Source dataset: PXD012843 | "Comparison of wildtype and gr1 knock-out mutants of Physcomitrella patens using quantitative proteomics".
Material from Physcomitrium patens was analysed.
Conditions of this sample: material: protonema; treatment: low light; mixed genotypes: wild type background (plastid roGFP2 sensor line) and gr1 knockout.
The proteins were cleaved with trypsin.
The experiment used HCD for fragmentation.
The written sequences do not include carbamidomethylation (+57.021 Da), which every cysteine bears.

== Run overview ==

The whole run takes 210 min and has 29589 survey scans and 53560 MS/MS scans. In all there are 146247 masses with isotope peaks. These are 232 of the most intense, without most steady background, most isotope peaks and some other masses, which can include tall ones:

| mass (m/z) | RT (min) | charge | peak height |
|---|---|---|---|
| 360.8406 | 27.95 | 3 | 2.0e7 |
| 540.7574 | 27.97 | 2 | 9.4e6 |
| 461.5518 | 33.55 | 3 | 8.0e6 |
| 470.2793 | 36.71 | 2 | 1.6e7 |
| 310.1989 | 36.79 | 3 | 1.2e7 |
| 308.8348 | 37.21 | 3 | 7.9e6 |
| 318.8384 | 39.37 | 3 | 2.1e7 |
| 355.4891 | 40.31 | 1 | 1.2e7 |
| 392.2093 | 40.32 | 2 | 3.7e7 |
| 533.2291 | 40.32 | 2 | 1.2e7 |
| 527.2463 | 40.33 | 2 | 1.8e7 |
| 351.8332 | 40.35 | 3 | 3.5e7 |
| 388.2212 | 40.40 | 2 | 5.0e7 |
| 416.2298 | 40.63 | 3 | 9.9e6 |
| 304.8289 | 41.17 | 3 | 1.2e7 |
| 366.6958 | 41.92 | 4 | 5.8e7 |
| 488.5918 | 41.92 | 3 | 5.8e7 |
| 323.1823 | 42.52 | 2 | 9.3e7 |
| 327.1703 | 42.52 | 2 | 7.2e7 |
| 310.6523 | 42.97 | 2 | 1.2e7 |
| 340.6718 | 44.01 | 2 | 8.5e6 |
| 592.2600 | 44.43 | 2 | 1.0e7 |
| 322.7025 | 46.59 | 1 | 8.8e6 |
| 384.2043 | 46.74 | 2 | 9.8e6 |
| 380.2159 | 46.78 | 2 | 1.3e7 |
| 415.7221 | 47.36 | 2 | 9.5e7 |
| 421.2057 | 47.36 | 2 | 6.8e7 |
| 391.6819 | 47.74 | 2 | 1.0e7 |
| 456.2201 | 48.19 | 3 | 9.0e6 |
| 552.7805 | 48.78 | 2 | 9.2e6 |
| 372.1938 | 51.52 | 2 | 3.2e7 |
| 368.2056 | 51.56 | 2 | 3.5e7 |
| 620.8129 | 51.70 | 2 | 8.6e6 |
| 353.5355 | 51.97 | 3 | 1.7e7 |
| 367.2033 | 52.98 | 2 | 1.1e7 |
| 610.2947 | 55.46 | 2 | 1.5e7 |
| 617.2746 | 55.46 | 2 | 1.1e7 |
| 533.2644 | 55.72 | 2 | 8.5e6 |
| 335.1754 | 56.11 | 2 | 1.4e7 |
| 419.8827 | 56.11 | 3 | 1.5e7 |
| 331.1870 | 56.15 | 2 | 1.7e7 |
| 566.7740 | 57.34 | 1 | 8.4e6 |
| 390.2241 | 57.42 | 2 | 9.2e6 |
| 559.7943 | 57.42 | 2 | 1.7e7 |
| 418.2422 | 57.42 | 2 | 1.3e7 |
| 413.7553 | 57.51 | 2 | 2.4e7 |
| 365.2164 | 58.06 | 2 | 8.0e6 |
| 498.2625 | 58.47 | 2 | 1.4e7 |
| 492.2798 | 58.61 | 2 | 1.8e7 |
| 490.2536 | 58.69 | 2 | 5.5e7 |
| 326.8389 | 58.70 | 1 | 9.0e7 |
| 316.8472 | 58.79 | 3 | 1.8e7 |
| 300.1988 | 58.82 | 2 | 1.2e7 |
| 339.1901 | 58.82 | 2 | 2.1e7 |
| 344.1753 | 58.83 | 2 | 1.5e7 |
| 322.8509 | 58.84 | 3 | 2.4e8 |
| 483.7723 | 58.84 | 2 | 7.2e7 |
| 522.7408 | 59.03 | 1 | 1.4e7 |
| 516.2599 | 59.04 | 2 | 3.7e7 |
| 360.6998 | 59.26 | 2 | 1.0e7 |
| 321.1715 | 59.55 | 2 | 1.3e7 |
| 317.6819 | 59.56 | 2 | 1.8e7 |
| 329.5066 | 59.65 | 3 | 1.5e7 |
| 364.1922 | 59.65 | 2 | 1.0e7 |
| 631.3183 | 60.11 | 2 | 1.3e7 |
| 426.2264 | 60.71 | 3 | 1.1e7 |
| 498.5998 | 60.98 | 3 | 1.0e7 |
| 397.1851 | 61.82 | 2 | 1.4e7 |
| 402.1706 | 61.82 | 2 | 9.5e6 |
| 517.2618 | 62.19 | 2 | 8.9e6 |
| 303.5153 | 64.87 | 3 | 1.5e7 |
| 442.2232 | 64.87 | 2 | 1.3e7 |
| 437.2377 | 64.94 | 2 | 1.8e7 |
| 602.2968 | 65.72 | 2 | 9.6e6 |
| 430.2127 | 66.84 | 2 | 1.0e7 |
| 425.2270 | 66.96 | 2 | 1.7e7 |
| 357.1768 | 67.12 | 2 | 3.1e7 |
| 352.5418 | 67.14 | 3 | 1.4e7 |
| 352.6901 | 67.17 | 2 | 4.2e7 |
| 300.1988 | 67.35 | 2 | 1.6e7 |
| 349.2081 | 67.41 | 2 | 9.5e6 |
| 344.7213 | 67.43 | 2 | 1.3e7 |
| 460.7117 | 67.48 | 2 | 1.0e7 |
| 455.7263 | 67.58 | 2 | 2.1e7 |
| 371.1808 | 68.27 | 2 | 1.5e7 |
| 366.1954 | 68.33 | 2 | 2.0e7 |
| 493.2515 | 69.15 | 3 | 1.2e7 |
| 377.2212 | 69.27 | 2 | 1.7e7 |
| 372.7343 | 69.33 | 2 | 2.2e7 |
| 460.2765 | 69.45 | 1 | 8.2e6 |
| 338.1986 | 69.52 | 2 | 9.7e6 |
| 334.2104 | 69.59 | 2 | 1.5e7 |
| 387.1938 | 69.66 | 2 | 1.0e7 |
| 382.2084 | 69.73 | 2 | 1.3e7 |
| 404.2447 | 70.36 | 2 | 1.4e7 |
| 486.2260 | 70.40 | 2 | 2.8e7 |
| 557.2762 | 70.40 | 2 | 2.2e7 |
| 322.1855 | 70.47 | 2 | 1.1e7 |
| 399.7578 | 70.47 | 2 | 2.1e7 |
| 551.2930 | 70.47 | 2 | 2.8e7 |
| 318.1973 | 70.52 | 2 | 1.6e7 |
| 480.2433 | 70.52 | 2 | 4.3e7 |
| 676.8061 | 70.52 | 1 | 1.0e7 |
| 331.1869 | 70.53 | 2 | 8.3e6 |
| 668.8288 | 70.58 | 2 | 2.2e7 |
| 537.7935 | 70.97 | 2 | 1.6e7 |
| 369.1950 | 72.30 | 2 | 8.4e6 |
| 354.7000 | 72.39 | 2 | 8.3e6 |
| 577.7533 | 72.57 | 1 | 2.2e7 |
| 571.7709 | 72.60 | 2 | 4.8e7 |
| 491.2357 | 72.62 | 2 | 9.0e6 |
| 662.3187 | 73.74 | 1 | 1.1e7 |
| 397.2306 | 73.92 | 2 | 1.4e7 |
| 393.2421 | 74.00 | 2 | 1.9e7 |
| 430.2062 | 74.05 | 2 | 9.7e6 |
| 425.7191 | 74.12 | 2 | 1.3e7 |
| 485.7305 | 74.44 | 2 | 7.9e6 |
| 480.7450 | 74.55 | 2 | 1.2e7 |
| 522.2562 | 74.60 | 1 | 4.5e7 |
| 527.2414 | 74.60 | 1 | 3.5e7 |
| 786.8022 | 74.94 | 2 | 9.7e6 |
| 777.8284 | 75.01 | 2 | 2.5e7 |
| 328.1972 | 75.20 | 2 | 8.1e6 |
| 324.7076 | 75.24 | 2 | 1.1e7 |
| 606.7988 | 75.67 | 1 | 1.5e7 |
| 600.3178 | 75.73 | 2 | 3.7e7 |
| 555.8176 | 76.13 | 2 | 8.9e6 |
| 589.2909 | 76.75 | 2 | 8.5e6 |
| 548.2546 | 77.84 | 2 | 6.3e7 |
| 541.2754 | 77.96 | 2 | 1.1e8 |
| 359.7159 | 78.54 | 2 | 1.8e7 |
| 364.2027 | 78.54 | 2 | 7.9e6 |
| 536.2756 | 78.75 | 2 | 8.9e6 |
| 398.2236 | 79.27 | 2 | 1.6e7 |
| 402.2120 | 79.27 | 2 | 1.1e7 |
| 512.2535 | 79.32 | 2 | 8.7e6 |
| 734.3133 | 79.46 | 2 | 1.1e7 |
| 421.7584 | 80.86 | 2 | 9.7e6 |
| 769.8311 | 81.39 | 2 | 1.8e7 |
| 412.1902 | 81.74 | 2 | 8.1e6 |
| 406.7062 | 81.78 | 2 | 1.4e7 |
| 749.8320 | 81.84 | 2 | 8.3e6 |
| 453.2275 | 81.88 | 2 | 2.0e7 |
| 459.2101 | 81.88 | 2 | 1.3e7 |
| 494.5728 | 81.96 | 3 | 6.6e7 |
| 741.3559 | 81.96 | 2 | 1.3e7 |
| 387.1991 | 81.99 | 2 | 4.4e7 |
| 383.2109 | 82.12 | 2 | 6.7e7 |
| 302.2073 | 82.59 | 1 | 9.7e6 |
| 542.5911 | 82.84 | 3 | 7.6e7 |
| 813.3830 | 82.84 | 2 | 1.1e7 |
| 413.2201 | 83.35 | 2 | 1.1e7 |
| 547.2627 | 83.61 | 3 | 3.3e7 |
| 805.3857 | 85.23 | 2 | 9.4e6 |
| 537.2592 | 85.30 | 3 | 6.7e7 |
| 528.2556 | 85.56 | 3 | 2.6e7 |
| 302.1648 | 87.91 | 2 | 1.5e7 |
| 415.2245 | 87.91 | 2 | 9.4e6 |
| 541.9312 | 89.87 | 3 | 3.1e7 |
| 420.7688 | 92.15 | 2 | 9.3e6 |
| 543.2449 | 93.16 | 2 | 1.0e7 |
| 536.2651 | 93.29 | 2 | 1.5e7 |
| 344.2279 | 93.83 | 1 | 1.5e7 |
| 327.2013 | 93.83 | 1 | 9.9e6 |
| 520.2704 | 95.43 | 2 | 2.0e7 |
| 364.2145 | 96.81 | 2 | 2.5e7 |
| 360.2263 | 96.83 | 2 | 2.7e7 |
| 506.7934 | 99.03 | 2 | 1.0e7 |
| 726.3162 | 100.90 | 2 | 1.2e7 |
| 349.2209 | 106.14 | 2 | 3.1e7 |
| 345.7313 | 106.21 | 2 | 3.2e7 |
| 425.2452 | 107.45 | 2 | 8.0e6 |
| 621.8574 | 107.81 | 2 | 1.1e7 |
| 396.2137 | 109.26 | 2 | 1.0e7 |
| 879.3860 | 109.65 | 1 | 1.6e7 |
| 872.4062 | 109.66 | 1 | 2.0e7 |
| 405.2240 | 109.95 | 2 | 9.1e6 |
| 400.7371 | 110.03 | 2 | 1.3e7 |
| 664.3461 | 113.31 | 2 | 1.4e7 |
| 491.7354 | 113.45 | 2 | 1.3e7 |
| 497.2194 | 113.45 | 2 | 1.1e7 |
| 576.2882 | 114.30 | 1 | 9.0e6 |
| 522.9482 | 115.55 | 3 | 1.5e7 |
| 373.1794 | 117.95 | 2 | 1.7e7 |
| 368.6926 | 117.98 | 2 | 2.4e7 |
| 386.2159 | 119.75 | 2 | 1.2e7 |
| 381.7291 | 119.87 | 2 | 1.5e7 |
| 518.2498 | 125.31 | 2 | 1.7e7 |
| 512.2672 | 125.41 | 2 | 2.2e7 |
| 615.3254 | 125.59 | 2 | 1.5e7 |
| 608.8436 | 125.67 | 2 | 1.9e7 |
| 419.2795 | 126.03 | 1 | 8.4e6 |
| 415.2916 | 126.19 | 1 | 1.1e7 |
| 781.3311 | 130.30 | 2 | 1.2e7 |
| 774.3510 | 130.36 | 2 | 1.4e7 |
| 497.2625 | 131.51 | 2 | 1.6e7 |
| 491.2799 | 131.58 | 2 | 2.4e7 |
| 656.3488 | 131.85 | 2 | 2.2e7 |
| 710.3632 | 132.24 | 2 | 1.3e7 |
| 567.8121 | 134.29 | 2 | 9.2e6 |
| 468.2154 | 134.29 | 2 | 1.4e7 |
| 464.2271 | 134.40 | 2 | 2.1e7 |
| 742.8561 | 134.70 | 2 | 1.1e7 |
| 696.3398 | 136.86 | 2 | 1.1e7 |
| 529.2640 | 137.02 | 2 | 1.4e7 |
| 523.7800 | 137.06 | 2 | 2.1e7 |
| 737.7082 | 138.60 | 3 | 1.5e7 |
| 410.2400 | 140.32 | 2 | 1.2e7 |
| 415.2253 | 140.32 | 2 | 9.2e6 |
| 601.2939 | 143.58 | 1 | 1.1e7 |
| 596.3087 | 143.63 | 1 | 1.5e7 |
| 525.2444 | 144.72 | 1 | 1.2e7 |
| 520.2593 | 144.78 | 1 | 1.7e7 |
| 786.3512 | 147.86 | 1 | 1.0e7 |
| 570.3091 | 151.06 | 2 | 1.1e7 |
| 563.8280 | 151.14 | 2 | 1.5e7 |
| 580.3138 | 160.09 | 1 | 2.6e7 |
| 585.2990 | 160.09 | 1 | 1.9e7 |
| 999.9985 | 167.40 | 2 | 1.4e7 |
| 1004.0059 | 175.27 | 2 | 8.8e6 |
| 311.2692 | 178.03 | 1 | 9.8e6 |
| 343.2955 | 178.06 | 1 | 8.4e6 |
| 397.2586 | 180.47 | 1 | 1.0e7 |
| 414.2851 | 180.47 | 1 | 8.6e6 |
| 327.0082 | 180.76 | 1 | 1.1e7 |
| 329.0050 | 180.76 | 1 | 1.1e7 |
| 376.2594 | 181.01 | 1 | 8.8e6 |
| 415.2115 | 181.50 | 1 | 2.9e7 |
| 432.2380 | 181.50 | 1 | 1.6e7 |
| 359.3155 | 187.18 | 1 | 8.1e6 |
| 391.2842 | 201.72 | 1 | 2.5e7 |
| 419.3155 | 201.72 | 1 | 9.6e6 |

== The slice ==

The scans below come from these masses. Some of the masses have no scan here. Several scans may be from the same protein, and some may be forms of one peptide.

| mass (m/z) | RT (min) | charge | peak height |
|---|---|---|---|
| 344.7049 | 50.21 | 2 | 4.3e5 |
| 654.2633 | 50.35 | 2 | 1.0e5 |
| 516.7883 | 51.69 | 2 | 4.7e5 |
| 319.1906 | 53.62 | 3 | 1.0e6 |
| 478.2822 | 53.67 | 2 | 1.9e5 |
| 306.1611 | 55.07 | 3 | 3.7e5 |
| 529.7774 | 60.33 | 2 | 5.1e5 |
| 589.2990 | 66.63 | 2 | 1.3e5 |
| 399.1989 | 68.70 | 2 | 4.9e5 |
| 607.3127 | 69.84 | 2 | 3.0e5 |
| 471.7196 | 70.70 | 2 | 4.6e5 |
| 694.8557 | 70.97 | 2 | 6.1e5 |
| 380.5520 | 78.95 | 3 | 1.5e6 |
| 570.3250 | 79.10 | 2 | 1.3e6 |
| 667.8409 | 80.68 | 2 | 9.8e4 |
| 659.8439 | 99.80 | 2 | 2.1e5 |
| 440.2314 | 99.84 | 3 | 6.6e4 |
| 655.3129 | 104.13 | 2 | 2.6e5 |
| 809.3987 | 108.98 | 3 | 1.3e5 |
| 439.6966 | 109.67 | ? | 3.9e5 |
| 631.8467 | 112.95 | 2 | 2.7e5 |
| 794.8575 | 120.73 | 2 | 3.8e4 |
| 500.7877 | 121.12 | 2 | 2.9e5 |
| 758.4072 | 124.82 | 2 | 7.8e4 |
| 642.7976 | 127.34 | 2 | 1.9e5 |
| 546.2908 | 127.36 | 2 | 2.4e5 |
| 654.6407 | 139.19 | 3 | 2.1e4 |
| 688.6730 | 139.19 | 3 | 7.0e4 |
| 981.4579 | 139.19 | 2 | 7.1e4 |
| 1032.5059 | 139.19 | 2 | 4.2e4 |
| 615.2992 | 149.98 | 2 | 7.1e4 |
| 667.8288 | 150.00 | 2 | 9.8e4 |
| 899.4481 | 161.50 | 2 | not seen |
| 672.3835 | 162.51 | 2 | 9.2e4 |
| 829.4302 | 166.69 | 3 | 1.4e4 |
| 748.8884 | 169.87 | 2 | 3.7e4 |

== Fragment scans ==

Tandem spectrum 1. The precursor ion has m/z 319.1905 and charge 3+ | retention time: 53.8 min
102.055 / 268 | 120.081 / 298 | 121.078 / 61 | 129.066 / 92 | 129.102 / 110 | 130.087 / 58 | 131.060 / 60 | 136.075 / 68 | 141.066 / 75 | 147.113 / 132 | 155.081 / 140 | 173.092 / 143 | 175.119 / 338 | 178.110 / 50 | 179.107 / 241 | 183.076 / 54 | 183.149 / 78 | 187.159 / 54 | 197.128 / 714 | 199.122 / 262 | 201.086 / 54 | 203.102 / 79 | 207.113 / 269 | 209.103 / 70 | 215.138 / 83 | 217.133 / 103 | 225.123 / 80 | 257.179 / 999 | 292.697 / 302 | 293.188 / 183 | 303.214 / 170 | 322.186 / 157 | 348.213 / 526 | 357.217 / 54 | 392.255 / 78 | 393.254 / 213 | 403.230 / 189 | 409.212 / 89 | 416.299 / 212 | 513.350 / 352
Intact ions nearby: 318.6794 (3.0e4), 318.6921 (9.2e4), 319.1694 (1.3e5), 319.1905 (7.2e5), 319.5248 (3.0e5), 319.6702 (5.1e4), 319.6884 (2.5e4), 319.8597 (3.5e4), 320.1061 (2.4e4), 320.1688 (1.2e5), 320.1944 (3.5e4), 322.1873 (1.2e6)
Fragment assignments: 102.055 a1, 173.092 internal-EA-CO, 175.119 y1, 183.076 internal-EA-H2O, 201.086 internal-EA, 215.138 a2, 225.123 b2-H2O, 257.179 y4^2+, 292.697 y5^2+, 303.214 y2, 348.213 y6-H2O^2+, 357.217 y6^2+, 416.299 y3, 513.350 y4
Candidate peptides:
1) ELEAPLKR | 0.99
Protein: Uncharacterized protein (LOC112283755, A9TKP2)

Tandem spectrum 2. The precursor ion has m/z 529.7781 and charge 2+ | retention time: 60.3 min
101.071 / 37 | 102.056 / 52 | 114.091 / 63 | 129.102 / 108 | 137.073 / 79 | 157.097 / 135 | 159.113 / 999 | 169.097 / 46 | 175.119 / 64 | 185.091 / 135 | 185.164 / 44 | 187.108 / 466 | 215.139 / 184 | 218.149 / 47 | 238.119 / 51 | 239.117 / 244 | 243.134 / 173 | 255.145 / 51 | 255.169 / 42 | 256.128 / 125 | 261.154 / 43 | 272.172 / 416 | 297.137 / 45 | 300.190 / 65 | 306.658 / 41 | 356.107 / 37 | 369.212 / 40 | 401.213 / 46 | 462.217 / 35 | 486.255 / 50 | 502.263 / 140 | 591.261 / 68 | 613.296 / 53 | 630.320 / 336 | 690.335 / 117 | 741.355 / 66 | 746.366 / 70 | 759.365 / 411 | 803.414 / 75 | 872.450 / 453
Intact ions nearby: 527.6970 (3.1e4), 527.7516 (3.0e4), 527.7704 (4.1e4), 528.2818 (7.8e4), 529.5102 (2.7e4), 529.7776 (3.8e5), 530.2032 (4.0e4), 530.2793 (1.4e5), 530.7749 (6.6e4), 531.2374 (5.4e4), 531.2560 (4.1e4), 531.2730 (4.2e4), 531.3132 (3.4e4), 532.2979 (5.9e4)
Fragment assignments: 101.071 imm. Q, 102.056 imm. E, 159.113 a2, 169.097 b2-H2O, 175.119 y1, 187.108 b2, 215.139 internal-LE-CO, 243.134 internal-LE, 255.145 y2-NH3, 272.172 y2, 300.190 b3, 306.658 y5-H2O^2+, 401.213 y3, 486.255 y8^2+, 502.263 y4, 613.296 y5-NH3, 630.320 y5, 741.355 y6-H2O, 759.365 y6, 872.450 y7
Candidate peptides:
1) SVLEQTEPR | 0.99
Protein: 2-hydroxyacyl-CoA lyase (LOC112279961, A9TV75)
Probable co-eluting peptide: SPALVEDEAK, 2+, precursor 529.77. Ions: 185.091 b2, 218.149 y2, 256.128 b3, 369.212 b4, 462.217 y4, 591.261 y5, 690.335 y6, 803.414 y7

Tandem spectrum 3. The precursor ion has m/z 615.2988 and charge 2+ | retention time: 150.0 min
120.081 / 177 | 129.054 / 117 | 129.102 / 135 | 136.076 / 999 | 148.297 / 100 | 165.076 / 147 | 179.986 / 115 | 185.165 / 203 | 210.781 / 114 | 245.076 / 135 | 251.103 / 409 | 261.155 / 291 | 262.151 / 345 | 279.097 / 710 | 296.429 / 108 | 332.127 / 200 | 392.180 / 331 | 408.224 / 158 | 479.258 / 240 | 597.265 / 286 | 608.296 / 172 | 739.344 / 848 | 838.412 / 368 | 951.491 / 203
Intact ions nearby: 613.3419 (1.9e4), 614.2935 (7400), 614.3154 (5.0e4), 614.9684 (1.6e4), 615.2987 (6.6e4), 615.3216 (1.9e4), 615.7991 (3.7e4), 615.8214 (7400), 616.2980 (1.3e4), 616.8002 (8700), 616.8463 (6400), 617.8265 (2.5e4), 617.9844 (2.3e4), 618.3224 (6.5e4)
Fragment assignments: 120.081 imm. F, 129.102 y1-H2O, 136.076 imm. Y, 251.103 a2, 261.155 y3, 279.097 b2, 332.127 internal-MEA, 392.180 b3, 408.224 y4, 479.258 y5, 608.296 y6, 739.344 y7, 838.412 y8, 951.491 y9
Candidate peptides:
1) YDLVMEAFGGK | 0.99
Protein: 2-hydroxyacyl-CoA lyase (LOC112279961, A9TV75)

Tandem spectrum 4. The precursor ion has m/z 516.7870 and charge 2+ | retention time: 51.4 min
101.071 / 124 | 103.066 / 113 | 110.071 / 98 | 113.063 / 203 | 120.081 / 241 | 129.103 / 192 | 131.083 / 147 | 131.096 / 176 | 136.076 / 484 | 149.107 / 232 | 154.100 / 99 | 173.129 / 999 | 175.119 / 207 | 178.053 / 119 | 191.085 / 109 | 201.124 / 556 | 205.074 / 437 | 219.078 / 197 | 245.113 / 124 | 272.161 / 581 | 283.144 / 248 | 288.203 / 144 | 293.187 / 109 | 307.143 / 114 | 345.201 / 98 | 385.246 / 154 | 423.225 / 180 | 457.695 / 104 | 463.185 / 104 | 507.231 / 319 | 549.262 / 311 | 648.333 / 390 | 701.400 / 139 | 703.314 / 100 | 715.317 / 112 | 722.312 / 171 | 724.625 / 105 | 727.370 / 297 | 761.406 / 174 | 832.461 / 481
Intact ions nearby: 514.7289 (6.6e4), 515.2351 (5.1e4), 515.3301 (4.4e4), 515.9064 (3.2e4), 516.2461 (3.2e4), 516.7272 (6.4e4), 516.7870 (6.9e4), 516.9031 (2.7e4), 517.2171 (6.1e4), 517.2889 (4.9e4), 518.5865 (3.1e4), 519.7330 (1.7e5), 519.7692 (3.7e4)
Fragment assignments: 129.103 y1-H2O, 173.129 a2, 201.124 b2, 272.161 b3, 385.246 b4, 549.262 y7, 648.333 y8, 832.461 y10
Candidate peptides:
1) TVAIVGGSGSGK | 0.90
Protein: Uncharacterized protein (LOC112283755, A9TKP2)

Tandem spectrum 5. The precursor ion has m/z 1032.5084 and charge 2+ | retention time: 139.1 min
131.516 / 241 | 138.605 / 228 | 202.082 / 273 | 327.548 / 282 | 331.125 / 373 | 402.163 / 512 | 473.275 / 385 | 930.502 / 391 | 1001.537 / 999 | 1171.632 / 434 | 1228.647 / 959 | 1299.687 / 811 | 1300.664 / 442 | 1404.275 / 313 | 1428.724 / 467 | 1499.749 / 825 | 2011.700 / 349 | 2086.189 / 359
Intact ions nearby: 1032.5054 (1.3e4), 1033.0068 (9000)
Fragment assignments: 202.082 b2, 331.125 b3, 402.163 b4, 473.275 y4, 930.502 y8, 1001.537 y9, 1171.632 y11, 1228.647 y12, 1299.687 y13, 1428.724 y14
Candidate peptides:
1) SNEAYAEAGGIAEQSIAQVR | 0.99
Protein: Uncharacterized protein (LOC112283755, A9TKP2)

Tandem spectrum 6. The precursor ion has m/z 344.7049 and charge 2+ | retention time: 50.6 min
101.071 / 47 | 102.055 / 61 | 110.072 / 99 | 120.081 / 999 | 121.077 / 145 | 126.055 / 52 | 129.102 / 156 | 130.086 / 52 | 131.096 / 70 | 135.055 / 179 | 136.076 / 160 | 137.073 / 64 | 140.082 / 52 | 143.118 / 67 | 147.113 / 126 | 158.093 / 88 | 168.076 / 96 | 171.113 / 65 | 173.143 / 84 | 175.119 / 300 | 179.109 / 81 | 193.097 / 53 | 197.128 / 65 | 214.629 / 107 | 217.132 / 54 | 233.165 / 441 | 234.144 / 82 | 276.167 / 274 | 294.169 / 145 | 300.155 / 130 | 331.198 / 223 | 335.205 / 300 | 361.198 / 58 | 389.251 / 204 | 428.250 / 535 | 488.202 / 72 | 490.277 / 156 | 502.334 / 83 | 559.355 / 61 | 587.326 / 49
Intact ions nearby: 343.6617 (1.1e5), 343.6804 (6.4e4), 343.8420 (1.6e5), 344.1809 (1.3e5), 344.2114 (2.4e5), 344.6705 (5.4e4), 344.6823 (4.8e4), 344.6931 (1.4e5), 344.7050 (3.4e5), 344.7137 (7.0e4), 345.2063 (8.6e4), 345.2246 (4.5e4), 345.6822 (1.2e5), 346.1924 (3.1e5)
Fragment assignments: no assignments
Candidate peptides: unidentified

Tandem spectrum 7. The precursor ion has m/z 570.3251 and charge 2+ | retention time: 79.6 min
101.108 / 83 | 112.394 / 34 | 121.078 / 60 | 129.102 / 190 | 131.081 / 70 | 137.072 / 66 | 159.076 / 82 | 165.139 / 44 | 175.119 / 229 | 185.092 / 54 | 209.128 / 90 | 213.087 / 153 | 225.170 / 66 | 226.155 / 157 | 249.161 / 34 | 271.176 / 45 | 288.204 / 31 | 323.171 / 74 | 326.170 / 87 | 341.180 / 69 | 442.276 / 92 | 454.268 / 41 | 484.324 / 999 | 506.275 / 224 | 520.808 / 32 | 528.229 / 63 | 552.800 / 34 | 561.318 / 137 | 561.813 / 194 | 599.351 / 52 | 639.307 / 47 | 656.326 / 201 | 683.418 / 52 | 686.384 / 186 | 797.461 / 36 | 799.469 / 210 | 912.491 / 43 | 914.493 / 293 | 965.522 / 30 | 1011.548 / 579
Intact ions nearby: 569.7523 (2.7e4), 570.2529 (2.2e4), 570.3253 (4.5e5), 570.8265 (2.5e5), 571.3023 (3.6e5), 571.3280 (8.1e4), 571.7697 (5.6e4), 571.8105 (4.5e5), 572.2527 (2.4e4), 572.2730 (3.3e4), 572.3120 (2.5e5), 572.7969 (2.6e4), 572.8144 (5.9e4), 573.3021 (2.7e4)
Fragment assignments: 101.108 a1, 175.119 y1, 185.092 internal-PD-CO, 209.128 b2-NH3, 213.087 internal-PD, 226.155 b2, 271.176 y2-NH3, 288.204 y2, 323.171 b3-H2O, 326.170 internal-PDL, 341.180 b3, 454.268 b4, 484.324 y4, 506.275 y9^2+, 528.229 internal-PDLSD, 561.318 p-H2O^2+, 561.813 p-NH3^2+, 599.351 y5, 656.326 b6, 686.384 y6, 799.469 y7, 914.493 y8, 965.522 b9, 1011.548 y9
Candidate peptides:
1) KPDLSDPVLR | 0.99
Protein: Cytochrome b6-f complex subunit 4 (petD, Q6YXR5)

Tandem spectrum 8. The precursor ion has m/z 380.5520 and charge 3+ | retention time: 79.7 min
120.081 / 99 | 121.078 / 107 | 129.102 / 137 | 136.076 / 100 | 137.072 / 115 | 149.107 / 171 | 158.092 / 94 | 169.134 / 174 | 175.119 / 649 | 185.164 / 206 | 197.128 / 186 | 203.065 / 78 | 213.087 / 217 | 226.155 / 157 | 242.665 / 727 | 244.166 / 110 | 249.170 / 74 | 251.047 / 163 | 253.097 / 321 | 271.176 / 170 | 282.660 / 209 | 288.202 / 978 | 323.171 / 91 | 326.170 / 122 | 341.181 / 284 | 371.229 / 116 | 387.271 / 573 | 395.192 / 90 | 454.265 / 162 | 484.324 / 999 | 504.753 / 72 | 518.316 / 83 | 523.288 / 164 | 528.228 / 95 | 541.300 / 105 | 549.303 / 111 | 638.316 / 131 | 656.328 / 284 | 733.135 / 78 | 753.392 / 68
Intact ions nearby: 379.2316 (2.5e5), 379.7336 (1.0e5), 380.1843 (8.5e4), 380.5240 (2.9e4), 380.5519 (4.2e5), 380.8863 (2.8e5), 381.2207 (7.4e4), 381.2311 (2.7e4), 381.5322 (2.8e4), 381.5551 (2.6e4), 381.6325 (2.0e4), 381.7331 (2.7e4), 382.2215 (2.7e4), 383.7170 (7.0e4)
The same neutral mass as scan 7, at another charge and at about the same time. Recurring here: scan 7's b2, b3, b4, b6, y1, y2 and y4.
Fragment assignments: 158.092 y1-NH3, 169.134 internal-PV-CO, 175.119 y1, 197.128 internal-PV, 203.065 internal-SD, 213.087 internal-PD, 226.155 b2, 242.665 y4^2+, 271.176 y2-NH3, 288.202 y2, 323.171 b3-H2O, 326.170 internal-PDL, 341.181 b3, 387.271 y3, 454.265 b4, 484.324 y4, 523.288 b5-H2O, 528.228 internal-PDLSD, 541.300 b5, 638.316 b6-H2O, 656.328 b6
Candidate peptides:
1) KPDLSDPVLR | 0.99
Protein: Cytochrome b6-f complex subunit 4 (petD, Q6YXR5)

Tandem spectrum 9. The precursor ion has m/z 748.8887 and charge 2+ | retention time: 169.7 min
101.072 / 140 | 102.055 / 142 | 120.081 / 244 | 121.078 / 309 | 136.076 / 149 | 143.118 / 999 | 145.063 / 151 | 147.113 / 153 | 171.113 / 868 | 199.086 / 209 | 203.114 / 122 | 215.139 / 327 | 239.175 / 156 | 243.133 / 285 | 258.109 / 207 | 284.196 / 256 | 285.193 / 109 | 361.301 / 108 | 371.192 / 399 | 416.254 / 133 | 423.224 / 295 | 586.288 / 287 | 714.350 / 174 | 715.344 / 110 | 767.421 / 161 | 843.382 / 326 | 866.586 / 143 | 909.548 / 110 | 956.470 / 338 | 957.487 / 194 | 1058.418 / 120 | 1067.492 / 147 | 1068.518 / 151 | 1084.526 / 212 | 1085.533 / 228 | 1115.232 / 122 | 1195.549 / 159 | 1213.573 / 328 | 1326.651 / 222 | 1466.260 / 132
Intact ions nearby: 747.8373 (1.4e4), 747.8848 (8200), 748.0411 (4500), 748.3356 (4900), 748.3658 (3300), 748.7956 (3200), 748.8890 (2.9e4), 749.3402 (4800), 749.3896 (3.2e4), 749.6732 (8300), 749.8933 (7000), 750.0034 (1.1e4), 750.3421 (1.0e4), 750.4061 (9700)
Fragment assignments: 101.072 imm. Q, 102.055 imm. E, 120.081 imm. F, 136.076 imm. Y, 143.118 a2, 147.113 y1, 171.113 b2, 215.139 internal-LE-CO, 243.133 internal-LE, 258.109 internal-EQ, 284.196 b3, 371.192 internal-LEQ, 423.224 y3, 586.288 y4, 714.350 y5, 843.382 y6, 956.470 y7, 1067.492 y8-NH3, 1084.526 y8, 1085.533 y8 M+1, 1195.549 y9-H2O, 1213.573 y9, 1326.651 y10
Candidate peptides:
1) AVLEQLEQYFEK | 0.99
Protein: Rubisco LSMT substrate-binding domain-containing protein (LOC112287952, A0A2K1JZJ2)

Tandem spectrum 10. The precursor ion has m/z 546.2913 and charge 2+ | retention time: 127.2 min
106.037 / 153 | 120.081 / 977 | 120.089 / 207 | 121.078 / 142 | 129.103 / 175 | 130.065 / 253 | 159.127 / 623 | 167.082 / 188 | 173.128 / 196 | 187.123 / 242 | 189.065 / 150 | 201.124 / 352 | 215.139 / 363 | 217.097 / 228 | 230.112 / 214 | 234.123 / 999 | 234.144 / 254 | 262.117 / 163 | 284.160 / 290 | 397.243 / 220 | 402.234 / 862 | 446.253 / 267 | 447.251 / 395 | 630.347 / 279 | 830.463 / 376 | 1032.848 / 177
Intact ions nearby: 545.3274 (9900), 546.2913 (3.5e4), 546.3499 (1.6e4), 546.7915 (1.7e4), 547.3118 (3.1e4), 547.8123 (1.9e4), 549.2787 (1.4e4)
Fragment assignments: 120.081 imm. F, 129.103 y1-H2O, 173.128 internal-SL-CO, 201.124 internal-SL, 234.123 a2, 234.144 y2, 262.117 b2, 402.234 y4, 630.347 y6, 830.463 y8
Candidate peptides:
1) NFSLDIPASK | 0.90
Protein: Uncharacterized protein (LOC112283755, A9TKP2)

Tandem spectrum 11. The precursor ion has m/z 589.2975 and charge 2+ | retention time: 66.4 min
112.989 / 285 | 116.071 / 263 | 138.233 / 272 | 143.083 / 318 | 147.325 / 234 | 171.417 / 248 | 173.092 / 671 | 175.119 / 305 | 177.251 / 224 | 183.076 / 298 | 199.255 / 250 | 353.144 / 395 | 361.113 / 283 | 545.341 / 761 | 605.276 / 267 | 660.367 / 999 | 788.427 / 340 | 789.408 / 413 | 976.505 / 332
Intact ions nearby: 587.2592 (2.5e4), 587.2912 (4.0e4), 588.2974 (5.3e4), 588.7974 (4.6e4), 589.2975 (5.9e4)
Fragment assignments: 173.092 a2, 175.119 y1, 183.076 b2-H2O, 545.341 y5, 660.367 y6, 788.427 y7, 976.505 y9
Candidate peptides:
1) EASTQDSGLLR selected as M+1 | 0.99
Protein: Mitochondrial glycoprotein (LOC112289601, A9STW5)

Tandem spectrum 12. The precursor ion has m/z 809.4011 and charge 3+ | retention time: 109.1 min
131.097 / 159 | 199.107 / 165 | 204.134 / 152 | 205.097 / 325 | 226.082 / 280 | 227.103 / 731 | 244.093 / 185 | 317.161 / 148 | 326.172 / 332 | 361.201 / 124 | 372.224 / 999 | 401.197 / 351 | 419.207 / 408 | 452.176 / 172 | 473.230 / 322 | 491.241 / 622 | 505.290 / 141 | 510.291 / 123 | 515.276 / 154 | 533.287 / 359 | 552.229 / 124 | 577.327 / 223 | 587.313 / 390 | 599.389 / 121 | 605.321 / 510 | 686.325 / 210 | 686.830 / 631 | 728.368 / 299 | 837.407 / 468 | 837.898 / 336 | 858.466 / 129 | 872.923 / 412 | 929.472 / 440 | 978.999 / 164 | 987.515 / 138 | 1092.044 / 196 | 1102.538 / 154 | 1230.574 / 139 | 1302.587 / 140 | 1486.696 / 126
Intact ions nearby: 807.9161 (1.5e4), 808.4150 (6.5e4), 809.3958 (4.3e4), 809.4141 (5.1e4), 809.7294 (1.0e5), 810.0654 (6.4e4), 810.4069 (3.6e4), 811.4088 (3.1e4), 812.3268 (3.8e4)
Fragment assignments: 204.134 y2, 226.082 b2-H2O, 244.093 b2, 326.172 internal-PEV, 372.224 y4, 452.176 b4-H2O, 510.291 internal-PEVLA, 552.229 b5-NH3, 599.389 y6, 728.368 y22^3+, 837.407 y17^2+, 858.466 y9, 872.923 y18^2+, 929.472 y19^2+, 978.999 y20^2+, 987.515 y10, 1092.044 y22^2+, 1102.538 y11
Candidate peptides:
1) ENPEVLAGAESVQDEGSDKVPAGK | 0.90
Protein: Uncharacterized protein (LOC112283755, A9TKP2)

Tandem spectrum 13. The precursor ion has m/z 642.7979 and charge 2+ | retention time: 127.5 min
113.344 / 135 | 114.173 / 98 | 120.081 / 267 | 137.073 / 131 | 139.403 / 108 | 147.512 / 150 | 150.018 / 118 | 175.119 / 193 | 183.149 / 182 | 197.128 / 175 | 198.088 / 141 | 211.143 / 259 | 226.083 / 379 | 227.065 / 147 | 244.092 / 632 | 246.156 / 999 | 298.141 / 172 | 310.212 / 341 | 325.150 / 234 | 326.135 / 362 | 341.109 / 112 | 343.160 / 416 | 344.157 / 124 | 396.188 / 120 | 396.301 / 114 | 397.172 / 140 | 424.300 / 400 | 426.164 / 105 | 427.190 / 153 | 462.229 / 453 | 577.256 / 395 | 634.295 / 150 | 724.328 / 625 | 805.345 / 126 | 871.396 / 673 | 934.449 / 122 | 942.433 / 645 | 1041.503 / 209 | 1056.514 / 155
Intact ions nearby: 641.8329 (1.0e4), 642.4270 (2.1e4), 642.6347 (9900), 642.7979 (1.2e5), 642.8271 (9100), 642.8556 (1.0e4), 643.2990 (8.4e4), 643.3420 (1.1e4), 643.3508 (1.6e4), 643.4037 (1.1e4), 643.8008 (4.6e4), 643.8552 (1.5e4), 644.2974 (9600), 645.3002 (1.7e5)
Fragment assignments: 120.081 imm. F, 175.119 y1, 226.083 b2-H2O, 227.065 b2-NH3, 244.092 b2, 246.156 y2, 325.150 b3-H2O, 326.135 b3-NH3, 343.160 b3, 344.157 y3-NH3, 396.188 b4-H2O, 397.172 b4-NH3, 427.190 y7-H2O^2+, 462.229 y4, 577.256 y5, 724.328 y6, 805.345 b7-H2O, 871.396 y7, 942.433 y8, 1041.503 y9
Candidate peptides:
1) QDVAFFDTDAR | 0.99
Protein: Uncharacterized protein (LOC112283755, A9TKP2)

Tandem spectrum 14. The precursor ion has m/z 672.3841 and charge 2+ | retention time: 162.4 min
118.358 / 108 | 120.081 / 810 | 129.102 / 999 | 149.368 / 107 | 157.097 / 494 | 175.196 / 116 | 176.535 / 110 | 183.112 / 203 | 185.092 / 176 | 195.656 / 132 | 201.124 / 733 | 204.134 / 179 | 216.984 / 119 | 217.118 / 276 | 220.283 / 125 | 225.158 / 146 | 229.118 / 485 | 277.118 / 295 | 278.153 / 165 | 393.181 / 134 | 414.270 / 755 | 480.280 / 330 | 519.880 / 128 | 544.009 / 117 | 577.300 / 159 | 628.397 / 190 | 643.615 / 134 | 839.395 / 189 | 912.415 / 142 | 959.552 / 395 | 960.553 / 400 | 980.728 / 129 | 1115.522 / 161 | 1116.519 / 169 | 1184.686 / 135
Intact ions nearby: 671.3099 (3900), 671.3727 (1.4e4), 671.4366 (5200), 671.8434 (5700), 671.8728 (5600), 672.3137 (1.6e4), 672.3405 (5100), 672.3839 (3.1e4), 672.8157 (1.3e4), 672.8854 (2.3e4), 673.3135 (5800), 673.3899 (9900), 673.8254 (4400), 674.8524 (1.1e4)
Fragment assignments: 120.081 imm. F, 129.102 a2, 157.097 b2, 185.092 internal-PS, 201.124 internal-LD-CO, 204.134 y2, 229.118 internal-LD, 414.270 y4, 480.280 y9^2+, 628.397 y6, 959.552 y9, 960.553 y9 M+1
Candidate peptides:
1) GVLDPSFTLPIGK | 0.90
Protein: a variant or close relative of Pyruvate dehydrogenase E1 component subunit beta (LOC112275926, A0A2K1IJE6)

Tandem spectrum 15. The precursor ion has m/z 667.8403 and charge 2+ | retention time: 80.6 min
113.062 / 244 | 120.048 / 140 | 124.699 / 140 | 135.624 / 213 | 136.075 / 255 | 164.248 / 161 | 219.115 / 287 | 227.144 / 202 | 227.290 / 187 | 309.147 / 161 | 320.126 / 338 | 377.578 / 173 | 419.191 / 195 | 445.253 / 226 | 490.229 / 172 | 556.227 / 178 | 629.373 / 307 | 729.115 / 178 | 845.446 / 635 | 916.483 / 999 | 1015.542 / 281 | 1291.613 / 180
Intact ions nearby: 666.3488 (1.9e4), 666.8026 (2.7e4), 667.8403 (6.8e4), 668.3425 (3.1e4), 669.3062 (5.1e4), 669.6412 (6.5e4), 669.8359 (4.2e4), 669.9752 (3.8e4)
Fragment assignments: 320.126 b3, 419.191 b4, 445.253 y4, 490.229 b5, 629.373 y6, 845.446 y8, 916.483 y9, 1015.542 y10
Candidate peptides:
1) ATM[Oxidation]VASEAIGNVR | 0.90
Protein: Uncharacterized protein (LOC112283755, A9TKP2)

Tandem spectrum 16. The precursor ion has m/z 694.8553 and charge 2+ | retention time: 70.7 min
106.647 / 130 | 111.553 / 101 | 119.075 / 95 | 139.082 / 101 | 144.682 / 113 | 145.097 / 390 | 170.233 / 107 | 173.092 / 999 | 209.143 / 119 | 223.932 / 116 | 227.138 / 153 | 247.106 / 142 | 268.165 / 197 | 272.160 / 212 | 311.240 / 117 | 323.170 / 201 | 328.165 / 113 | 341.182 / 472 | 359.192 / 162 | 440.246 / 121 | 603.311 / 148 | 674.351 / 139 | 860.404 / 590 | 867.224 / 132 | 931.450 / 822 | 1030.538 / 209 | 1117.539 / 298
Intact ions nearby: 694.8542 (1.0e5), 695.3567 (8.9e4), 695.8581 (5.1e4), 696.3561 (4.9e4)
Fragment assignments: 145.097 a2, 173.092 b2, 272.160 b3, 328.165 internal-AAGQ, 341.182 b4-H2O, 359.192 b4, 440.246 b5-H2O, 603.311 y6, 674.351 y7, 860.404 y9, 931.450 y10, 1117.539 y12
Candidate peptides:
1) TAVSVAGEAAGQAEK | 0.99
Protein: Rhodanese domain-containing protein (LOC112279044, A0A2K1L285)

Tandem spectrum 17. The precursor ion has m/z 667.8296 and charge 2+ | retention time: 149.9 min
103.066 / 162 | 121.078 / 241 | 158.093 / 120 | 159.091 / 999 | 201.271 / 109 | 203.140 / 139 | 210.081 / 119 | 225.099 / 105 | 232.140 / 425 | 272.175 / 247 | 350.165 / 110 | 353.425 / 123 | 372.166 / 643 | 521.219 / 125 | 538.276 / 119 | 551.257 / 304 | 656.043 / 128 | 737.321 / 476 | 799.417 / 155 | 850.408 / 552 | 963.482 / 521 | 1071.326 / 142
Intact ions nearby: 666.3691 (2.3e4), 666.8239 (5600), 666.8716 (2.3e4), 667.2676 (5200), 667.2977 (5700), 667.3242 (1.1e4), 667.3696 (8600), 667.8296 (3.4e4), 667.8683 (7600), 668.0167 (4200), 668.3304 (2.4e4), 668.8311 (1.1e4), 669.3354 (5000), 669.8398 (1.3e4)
Fragment assignments: 158.093 a2, 159.091 imm. W, 232.140 y2, 372.166 b3, 551.257 y5, 737.321 y7, 850.408 y8, 963.482 y9
Candidate peptides:
1) NAWIIADGFDGR | 0.90
Protein: Rhodanese domain-containing protein (LOC112279044, A0A2K1L285)

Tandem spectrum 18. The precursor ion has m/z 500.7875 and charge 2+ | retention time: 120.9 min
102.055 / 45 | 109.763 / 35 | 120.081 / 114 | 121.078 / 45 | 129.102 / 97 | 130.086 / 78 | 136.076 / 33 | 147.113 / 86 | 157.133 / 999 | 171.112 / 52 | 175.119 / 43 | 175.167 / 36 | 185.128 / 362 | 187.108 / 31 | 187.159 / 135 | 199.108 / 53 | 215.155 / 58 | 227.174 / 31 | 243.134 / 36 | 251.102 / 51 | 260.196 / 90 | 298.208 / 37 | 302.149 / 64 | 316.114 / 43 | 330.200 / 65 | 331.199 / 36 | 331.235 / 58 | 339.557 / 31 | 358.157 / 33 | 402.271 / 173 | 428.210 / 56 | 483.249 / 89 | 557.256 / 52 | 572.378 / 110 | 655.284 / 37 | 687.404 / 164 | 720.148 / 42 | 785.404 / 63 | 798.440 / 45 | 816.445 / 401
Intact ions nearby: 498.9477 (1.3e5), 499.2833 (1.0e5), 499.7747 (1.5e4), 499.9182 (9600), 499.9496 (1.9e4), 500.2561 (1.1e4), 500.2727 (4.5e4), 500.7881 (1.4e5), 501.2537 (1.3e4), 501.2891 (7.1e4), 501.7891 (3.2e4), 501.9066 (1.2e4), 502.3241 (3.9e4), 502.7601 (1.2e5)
Fragment assignments: 102.055 imm. E, 129.102 y1-H2O, 130.086 y1-NH3, 147.113 y1, 157.133 a2, 171.112 internal-AV, 185.128 b2, 243.134 internal-LE, 260.196 y2, 316.114 internal-EDA, 331.235 y3, 402.271 y4, 572.378 y6, 687.404 y7, 798.440 y8-H2O, 816.445 y8
Candidate peptides:
1) ALEDAVAALK | 0.99
Protein: T-complex protein 1 subunit gamma (LOC112289967, A0A2K1JPT0)

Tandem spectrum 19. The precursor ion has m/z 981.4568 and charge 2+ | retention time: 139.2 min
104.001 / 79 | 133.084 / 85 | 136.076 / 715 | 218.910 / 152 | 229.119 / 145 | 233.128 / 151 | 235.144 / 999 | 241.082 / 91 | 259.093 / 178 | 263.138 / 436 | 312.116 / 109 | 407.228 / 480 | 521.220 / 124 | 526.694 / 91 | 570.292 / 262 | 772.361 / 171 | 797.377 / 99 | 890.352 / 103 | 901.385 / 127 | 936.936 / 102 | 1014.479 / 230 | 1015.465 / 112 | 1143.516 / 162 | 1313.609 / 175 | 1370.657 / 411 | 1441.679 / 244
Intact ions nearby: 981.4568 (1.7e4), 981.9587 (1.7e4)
Fragment assignments: 136.076 imm. Y, 229.119 internal-VE, 235.144 a2, 241.082 internal-EE-H2O, 259.093 internal-EE, 263.138 b2, 407.228 y3, 521.220 b4, 570.292 y4, 772.361 y6, 901.385 y7, 1014.479 y8, 1143.516 y9, 1313.609 y11, 1370.657 y12, 1441.679 y13
Candidate peptides:
1) YVEEAGGLELESDYPYK | 0.99
Protein: Uncharacterized protein (LOC112280288, A9TTL3)

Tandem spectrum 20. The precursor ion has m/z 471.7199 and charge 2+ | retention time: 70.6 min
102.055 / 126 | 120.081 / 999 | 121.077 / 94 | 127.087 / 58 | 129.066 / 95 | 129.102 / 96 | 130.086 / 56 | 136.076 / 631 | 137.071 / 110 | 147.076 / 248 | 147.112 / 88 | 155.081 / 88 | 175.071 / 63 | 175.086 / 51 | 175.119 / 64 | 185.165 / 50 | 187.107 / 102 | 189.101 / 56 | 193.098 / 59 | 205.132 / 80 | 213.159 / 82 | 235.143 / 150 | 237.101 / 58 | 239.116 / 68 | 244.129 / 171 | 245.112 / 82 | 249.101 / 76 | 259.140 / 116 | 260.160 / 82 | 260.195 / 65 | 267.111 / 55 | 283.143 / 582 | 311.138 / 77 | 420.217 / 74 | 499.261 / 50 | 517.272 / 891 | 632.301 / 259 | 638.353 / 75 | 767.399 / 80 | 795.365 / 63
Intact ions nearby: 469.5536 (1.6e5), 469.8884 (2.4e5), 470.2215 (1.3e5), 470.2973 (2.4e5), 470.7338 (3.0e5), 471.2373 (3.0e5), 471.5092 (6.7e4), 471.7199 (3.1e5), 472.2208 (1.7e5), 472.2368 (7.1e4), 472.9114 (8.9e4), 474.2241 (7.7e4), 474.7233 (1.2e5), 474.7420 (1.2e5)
Fragment assignments: 120.081 imm. F, 136.076 imm. Y, 175.119 y1, 259.140 y5^2+, 283.143 a2, 311.138 b2, 420.217 y4, 499.261 y5-H2O, 517.272 y5, 632.301 y6, 795.365 y7
Candidate peptides:
1) FYDPTSGR | 0.99
Protein: Uncharacterized protein (LOC112283755, A9TKP2)

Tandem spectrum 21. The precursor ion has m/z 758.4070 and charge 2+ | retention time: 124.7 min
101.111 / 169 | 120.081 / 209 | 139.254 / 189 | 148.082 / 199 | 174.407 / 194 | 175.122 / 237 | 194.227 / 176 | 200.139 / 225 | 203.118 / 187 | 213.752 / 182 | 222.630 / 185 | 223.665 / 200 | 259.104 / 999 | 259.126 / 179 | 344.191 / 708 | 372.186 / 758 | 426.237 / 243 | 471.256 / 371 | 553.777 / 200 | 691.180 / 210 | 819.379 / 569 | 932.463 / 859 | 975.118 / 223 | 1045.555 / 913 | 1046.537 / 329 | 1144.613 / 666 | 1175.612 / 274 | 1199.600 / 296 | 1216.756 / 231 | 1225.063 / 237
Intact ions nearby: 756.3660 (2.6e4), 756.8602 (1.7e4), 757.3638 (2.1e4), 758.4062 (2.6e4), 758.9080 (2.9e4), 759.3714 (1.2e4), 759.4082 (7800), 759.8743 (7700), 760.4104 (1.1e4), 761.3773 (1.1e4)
Fragment assignments: 200.139 y2-H2O, 259.104 b3, 344.191 a4, 372.186 b4, 471.256 b5, 819.379 y8, 932.463 y9, 1045.555 y10, 1144.613 y11
Candidate peptides:
1) GSNIVIIDSNGDIAK | 0.90
Protein: Rhodanese domain-containing protein (LOC112279044, A0A2K1L285)

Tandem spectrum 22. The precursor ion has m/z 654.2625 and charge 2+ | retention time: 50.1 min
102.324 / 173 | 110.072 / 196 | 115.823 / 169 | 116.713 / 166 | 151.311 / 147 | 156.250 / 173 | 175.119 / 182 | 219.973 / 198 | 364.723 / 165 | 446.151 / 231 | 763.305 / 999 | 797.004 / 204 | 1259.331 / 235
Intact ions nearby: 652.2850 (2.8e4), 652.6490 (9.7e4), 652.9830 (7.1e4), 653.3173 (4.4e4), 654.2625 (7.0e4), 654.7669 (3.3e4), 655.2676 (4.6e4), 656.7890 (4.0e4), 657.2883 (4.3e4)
Fragment assignments: 175.119 y1, 446.151 b4, 763.305 y6
Candidate peptides:
1) DSENVPCTDDR | 0.85
2) another sequence or form | 0.15
Protein: Carboxypeptidase (LOC112286393, A0A2K1K4G9)

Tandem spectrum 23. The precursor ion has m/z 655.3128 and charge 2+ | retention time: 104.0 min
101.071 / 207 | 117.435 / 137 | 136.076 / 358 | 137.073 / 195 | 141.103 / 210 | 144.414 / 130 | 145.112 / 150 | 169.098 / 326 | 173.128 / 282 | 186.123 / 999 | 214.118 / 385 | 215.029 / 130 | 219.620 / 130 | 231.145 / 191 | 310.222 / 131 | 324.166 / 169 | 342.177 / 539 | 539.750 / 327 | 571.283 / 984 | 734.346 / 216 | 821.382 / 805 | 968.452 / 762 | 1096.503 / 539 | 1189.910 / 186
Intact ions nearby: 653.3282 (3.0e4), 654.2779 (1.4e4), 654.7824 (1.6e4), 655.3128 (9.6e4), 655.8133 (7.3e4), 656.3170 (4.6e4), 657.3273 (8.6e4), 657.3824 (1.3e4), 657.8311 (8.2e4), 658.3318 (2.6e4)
Fragment assignments: 101.071 imm. Q, 136.076 imm. Y, 186.123 a2, 214.118 b2, 324.166 b3-H2O, 342.177 b3, 539.750 y9-H2O^2+, 571.283 y5, 734.346 y6, 821.382 y7, 968.452 y8, 1096.503 y9
Candidate peptides:
1) NVQFSYPSRPD | 0.99
Protein: Uncharacterized protein (LOC112283755, A9TKP2)

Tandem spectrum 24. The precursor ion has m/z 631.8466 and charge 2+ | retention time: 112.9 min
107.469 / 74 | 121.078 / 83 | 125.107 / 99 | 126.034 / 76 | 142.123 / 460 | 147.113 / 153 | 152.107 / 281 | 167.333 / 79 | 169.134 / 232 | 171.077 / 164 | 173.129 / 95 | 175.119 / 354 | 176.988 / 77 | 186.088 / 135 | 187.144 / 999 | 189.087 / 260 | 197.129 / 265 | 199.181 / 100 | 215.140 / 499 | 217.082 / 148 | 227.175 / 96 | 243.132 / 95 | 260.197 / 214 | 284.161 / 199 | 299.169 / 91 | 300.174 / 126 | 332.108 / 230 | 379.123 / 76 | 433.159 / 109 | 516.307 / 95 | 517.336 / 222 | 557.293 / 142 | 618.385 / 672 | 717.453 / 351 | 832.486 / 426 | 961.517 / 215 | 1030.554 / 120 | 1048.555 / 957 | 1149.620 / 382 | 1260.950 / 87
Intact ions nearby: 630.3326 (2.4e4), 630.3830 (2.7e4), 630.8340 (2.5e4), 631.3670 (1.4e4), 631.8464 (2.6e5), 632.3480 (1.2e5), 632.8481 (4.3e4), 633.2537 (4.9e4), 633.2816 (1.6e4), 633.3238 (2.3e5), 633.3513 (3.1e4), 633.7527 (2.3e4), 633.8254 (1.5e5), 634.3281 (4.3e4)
Fragment assignments: 147.113 y1, 171.077 internal-TS-H2O, 187.144 a2, 189.087 internal-TS, 197.129 b2-H2O, 215.140 b2, 217.082 internal-SE, 260.197 y2, 284.161 b3-H2O, 332.108 internal-SED, 433.159 internal-TSED, 517.336 y5, 618.385 y6, 717.453 y7, 832.486 y8, 961.517 y9, 1030.554 y10-H2O, 1048.555 y10, 1149.620 y11
Candidate peptides:
1) LTSEDVTGTVLK | 0.99
Protein: Rhodanese domain-containing protein (LOC112279044, A0A2K1L285)

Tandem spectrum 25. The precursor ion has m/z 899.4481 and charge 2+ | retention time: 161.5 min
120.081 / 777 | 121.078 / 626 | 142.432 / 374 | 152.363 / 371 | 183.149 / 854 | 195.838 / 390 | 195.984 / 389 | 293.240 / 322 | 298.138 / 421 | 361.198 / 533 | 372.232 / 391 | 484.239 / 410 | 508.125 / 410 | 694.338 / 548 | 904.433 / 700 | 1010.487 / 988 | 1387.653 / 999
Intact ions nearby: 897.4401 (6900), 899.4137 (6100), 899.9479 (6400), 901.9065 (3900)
Fragment assignments: 120.081 imm. F, 298.138 b3, 361.198 y2, 484.239 internal-PTGDL, 694.338 y12^2+, 904.433 y7, 1387.653 y12
Candidate peptides:
1) AEPLPTGDLPPSFDWR | 0.90
Protein: Uncharacterized protein (LOC112280288, A9TTL3)

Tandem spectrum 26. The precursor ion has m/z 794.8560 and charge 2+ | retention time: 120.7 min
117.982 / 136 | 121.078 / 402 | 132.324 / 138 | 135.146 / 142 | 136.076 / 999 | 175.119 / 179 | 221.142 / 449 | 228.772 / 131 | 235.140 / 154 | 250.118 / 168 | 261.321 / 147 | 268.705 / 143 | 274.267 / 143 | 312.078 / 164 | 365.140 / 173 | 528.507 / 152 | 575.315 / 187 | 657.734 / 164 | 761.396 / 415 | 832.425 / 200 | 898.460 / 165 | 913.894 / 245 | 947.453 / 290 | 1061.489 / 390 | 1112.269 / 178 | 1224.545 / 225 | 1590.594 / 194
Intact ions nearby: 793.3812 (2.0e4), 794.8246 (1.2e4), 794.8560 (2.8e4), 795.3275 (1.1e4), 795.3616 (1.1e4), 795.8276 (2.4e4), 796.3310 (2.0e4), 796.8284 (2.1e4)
Fragment assignments: 136.076 imm. Y, 175.119 y1, 365.140 b3, 575.315 y5, 761.396 y6, 832.425 y7, 947.453 y8, 1061.489 y9, 1224.545 y10
Candidate peptides:
1) YSNYNDAWETGIR | 0.99
Protein: starch synthase (LOC112274762, A0A7I4FFL8)

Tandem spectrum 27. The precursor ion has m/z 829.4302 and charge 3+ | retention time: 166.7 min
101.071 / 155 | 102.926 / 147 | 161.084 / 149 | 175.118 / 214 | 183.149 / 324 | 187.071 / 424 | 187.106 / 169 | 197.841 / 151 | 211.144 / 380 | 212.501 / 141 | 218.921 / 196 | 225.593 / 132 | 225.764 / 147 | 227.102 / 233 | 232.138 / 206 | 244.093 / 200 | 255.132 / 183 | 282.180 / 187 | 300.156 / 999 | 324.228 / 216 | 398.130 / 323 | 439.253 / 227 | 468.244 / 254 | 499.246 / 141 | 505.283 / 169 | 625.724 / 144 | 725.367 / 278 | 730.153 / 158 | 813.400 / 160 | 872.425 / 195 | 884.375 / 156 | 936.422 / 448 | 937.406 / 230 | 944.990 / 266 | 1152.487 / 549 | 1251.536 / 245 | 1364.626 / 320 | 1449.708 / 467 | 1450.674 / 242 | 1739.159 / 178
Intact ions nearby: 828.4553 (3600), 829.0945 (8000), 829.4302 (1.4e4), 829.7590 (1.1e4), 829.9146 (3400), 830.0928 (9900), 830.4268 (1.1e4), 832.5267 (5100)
Fragment assignments: 175.118 y1, 187.071 b2, 232.138 y2, 282.180 internal-API, 300.156 b3, 324.228 internal-PIL, 872.425 y9-CH4SO, 936.422 y9, 1152.487 y11, 1364.626 y13
Candidate peptides:
1) DAILSVGSPAPILVSEGANTM[Oxidation]DVGR selected as M+1 | 0.90
Protein: 2-hydroxyacyl-CoA lyase (LOC112279961, A9TV75)

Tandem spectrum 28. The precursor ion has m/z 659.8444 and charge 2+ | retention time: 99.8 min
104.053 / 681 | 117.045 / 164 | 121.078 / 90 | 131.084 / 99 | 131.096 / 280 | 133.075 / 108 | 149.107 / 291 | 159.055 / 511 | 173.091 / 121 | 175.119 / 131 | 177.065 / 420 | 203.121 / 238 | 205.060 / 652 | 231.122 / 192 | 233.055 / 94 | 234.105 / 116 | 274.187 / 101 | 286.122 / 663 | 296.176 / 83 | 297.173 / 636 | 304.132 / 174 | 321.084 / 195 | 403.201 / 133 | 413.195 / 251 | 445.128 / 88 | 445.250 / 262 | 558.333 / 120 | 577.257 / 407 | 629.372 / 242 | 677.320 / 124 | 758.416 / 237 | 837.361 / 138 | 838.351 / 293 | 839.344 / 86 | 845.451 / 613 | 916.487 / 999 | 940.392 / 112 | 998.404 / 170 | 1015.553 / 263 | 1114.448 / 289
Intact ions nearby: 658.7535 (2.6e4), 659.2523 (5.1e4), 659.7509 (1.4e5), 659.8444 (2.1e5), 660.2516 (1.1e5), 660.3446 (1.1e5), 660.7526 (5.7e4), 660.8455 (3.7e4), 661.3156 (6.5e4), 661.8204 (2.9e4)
Compared with scan 15, the neutral mass is about 15.99 Da lighter. Shared peaks include that scan's y4, y6, y8, y9 and y10. Shifted by that mass: scan 15's b3 to 304.132, b4 to 403.201.
Fragment assignments: 104.053 imm. M, 173.091 b2, 175.119 y1, 274.187 y2, 286.122 b3-H2O, 304.132 b3, 403.201 b4, 445.250 y4, 558.333 y5, 629.372 y6, 758.416 y7, 845.451 y8, 916.487 y9, 1015.553 y10
Candidate peptides:
1) ATMVASEAIGNVR | 0.99
Protein: Uncharacterized protein (LOC112283755, A9TKP2)

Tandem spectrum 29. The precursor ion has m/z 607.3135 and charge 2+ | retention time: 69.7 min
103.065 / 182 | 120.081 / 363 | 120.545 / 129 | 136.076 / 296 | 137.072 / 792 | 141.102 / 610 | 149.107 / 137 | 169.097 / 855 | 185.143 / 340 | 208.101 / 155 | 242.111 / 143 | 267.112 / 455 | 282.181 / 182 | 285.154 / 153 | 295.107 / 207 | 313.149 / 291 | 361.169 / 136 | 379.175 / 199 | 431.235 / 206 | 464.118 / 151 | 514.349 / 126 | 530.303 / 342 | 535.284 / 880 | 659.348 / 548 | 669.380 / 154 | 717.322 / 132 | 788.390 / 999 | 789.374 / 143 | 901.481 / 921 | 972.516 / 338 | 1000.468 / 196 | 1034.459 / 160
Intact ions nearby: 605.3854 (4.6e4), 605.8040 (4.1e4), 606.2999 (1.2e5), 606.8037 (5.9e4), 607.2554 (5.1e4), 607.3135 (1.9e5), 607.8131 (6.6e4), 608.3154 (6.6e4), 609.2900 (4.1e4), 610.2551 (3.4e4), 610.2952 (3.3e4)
Fragment assignments: 141.102 internal-PA-CO, 169.097 internal-PA, 242.111 b3, 282.181 internal-PAL, 285.154 a4, 313.149 b4, 431.235 y3, 530.303 y4, 535.284 y9^2+, 659.348 y5, 788.390 y6, 901.481 y7, 972.516 y8
Candidate peptides:
1) GSPALEEVQQR | 0.99
Protein: Rubisco LSMT substrate-binding domain-containing protein (LOC112275359, A0A7I4CBQ3)

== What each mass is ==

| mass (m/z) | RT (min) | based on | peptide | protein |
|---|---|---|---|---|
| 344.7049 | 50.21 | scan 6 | no label | - |
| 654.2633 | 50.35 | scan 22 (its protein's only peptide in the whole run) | DSENVPCTDDR | Carboxypeptidase (A0A2K1K4G9) (rests on one peptide) |
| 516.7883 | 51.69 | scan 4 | TVAIVGGSGSGK | Uncharacterized protein (A9TKP2) |
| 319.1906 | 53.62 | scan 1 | ELEAPLKR | Uncharacterized protein (A9TKP2) |
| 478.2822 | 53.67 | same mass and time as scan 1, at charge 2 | ELEAPLKR | Uncharacterized protein (A9TKP2) |
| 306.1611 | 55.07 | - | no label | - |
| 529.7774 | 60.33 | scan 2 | SVLEQTEPR | 2-hydroxyacyl-CoA lyase (A9TV75) |
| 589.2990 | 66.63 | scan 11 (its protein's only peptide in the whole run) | EASTQDSGLLR selected as M+1 | Mitochondrial glycoprotein (A9STW5) (rests on one peptide) |
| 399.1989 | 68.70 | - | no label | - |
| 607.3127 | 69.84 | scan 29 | GSPALEEVQQR | Rubisco LSMT substrate-binding domain-containing protein (A0A7I4CBQ3) |
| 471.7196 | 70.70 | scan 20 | FYDPTSGR | Uncharacterized protein (A9TKP2) |
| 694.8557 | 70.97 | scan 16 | TAVSVAGEAAGQAEK | Rhodanese domain-containing protein (A0A2K1L285) |
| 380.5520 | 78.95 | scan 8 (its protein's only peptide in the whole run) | KPDLSDPVLR | petD (rests on one peptide) |
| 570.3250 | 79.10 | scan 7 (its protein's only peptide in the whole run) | KPDLSDPVLR | petD (rests on one peptide) |
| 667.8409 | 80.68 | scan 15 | ATM[Oxidation]VASEAIGNVR | Uncharacterized protein (A9TKP2) |
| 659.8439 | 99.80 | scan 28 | ATMVASEAIGNVR | Uncharacterized protein (A9TKP2) |
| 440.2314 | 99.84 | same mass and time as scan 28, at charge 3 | ATMVASEAIGNVR | Uncharacterized protein (A9TKP2) |
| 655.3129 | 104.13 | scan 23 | NVQFSYPSRPD | Uncharacterized protein (A9TKP2) |
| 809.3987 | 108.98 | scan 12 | ENPEVLAGAESVQDEGSDKVPAGK | Uncharacterized protein (A9TKP2) |
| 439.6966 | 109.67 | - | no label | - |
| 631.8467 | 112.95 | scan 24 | LTSEDVTGTVLK | Rhodanese domain-containing protein (A0A2K1L285) |
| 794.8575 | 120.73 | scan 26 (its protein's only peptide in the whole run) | YSNYNDAWETGIR | starch synthase (A0A7I4FFL8) (rests on one peptide) |
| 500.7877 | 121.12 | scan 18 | ALEDAVAALK | T-complex protein 1 subunit gamma (A0A2K1JPT0) |
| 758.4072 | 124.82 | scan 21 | GSNIVIIDSNGDIAK | Rhodanese domain-containing protein (A0A2K1L285) |
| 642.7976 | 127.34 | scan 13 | QDVAFFDTDAR | Uncharacterized protein (A9TKP2) |
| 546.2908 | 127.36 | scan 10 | NFSLDIPASK | Uncharacterized protein (A9TKP2) |
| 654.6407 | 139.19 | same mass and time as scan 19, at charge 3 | YVEEAGGLELESDYPYK | Uncharacterized protein (A9TTL3) |
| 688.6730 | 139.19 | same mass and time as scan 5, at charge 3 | SNEAYAEAGGIAEQSIAQVR | Uncharacterized protein (A9TKP2) |
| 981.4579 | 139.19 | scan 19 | YVEEAGGLELESDYPYK | Uncharacterized protein (A9TTL3) |
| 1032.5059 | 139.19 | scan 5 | SNEAYAEAGGIAEQSIAQVR | Uncharacterized protein (A9TKP2) |
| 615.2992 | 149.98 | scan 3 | YDLVMEAFGGK | 2-hydroxyacyl-CoA lyase (A9TV75) |
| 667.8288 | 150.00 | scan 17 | NAWIIADGFDGR | Rhodanese domain-containing protein (A0A2K1L285) |
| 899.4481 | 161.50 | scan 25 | AEPLPTGDLPPSFDWR | Uncharacterized protein (A9TTL3) |
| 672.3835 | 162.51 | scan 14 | GVLDPSFTLPIGK | a variant or close relative of Pyruvate dehydrogenase E1 component subunit beta (A0A2K1IJE6) |
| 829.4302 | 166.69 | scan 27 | DAILSVGSPAPILVSEGANTM[Oxidation]DVGR selected as M+1 | 2-hydroxyacyl-CoA lyase (A9TV75) |
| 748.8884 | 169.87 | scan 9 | AVLEQLEQYFEK | Rubisco LSMT substrate-binding domain-containing protein (A0A2K1JZJ2) |

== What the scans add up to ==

- Scans 1, 4, 5, 10, 12, 13, 15, 20, 23 and 28: 9 peptides of Uncharacterized protein (LOC112283755, A9TKP2). These scans cover residues 7-30, 171-181, 257-276, 410-420, 426-447, 901-913, 931-938 and 1094-1101 of its 1284 residues.
- Scans 2, 3 and 27: 3 peptides of 2-hydroxyacyl-CoA lyase (LOC112279961, A9TV75). These scans cover residues 394-427 and 523-533 of its 578 residues.
- Scans 16, 17, 21 and 24: 4 peptides of Rhodanese domain-containing protein (LOC112279044, A0A2K1L285). These scans cover residues 80-91, 174-188, 325-339 and 352-363 of its 419 residues.
- Scans 19 and 25: 2 peptides of Uncharacterized protein (LOC112280288, A9TTL3). These scans cover residues 131-146 and 221-237 of its 369 residues.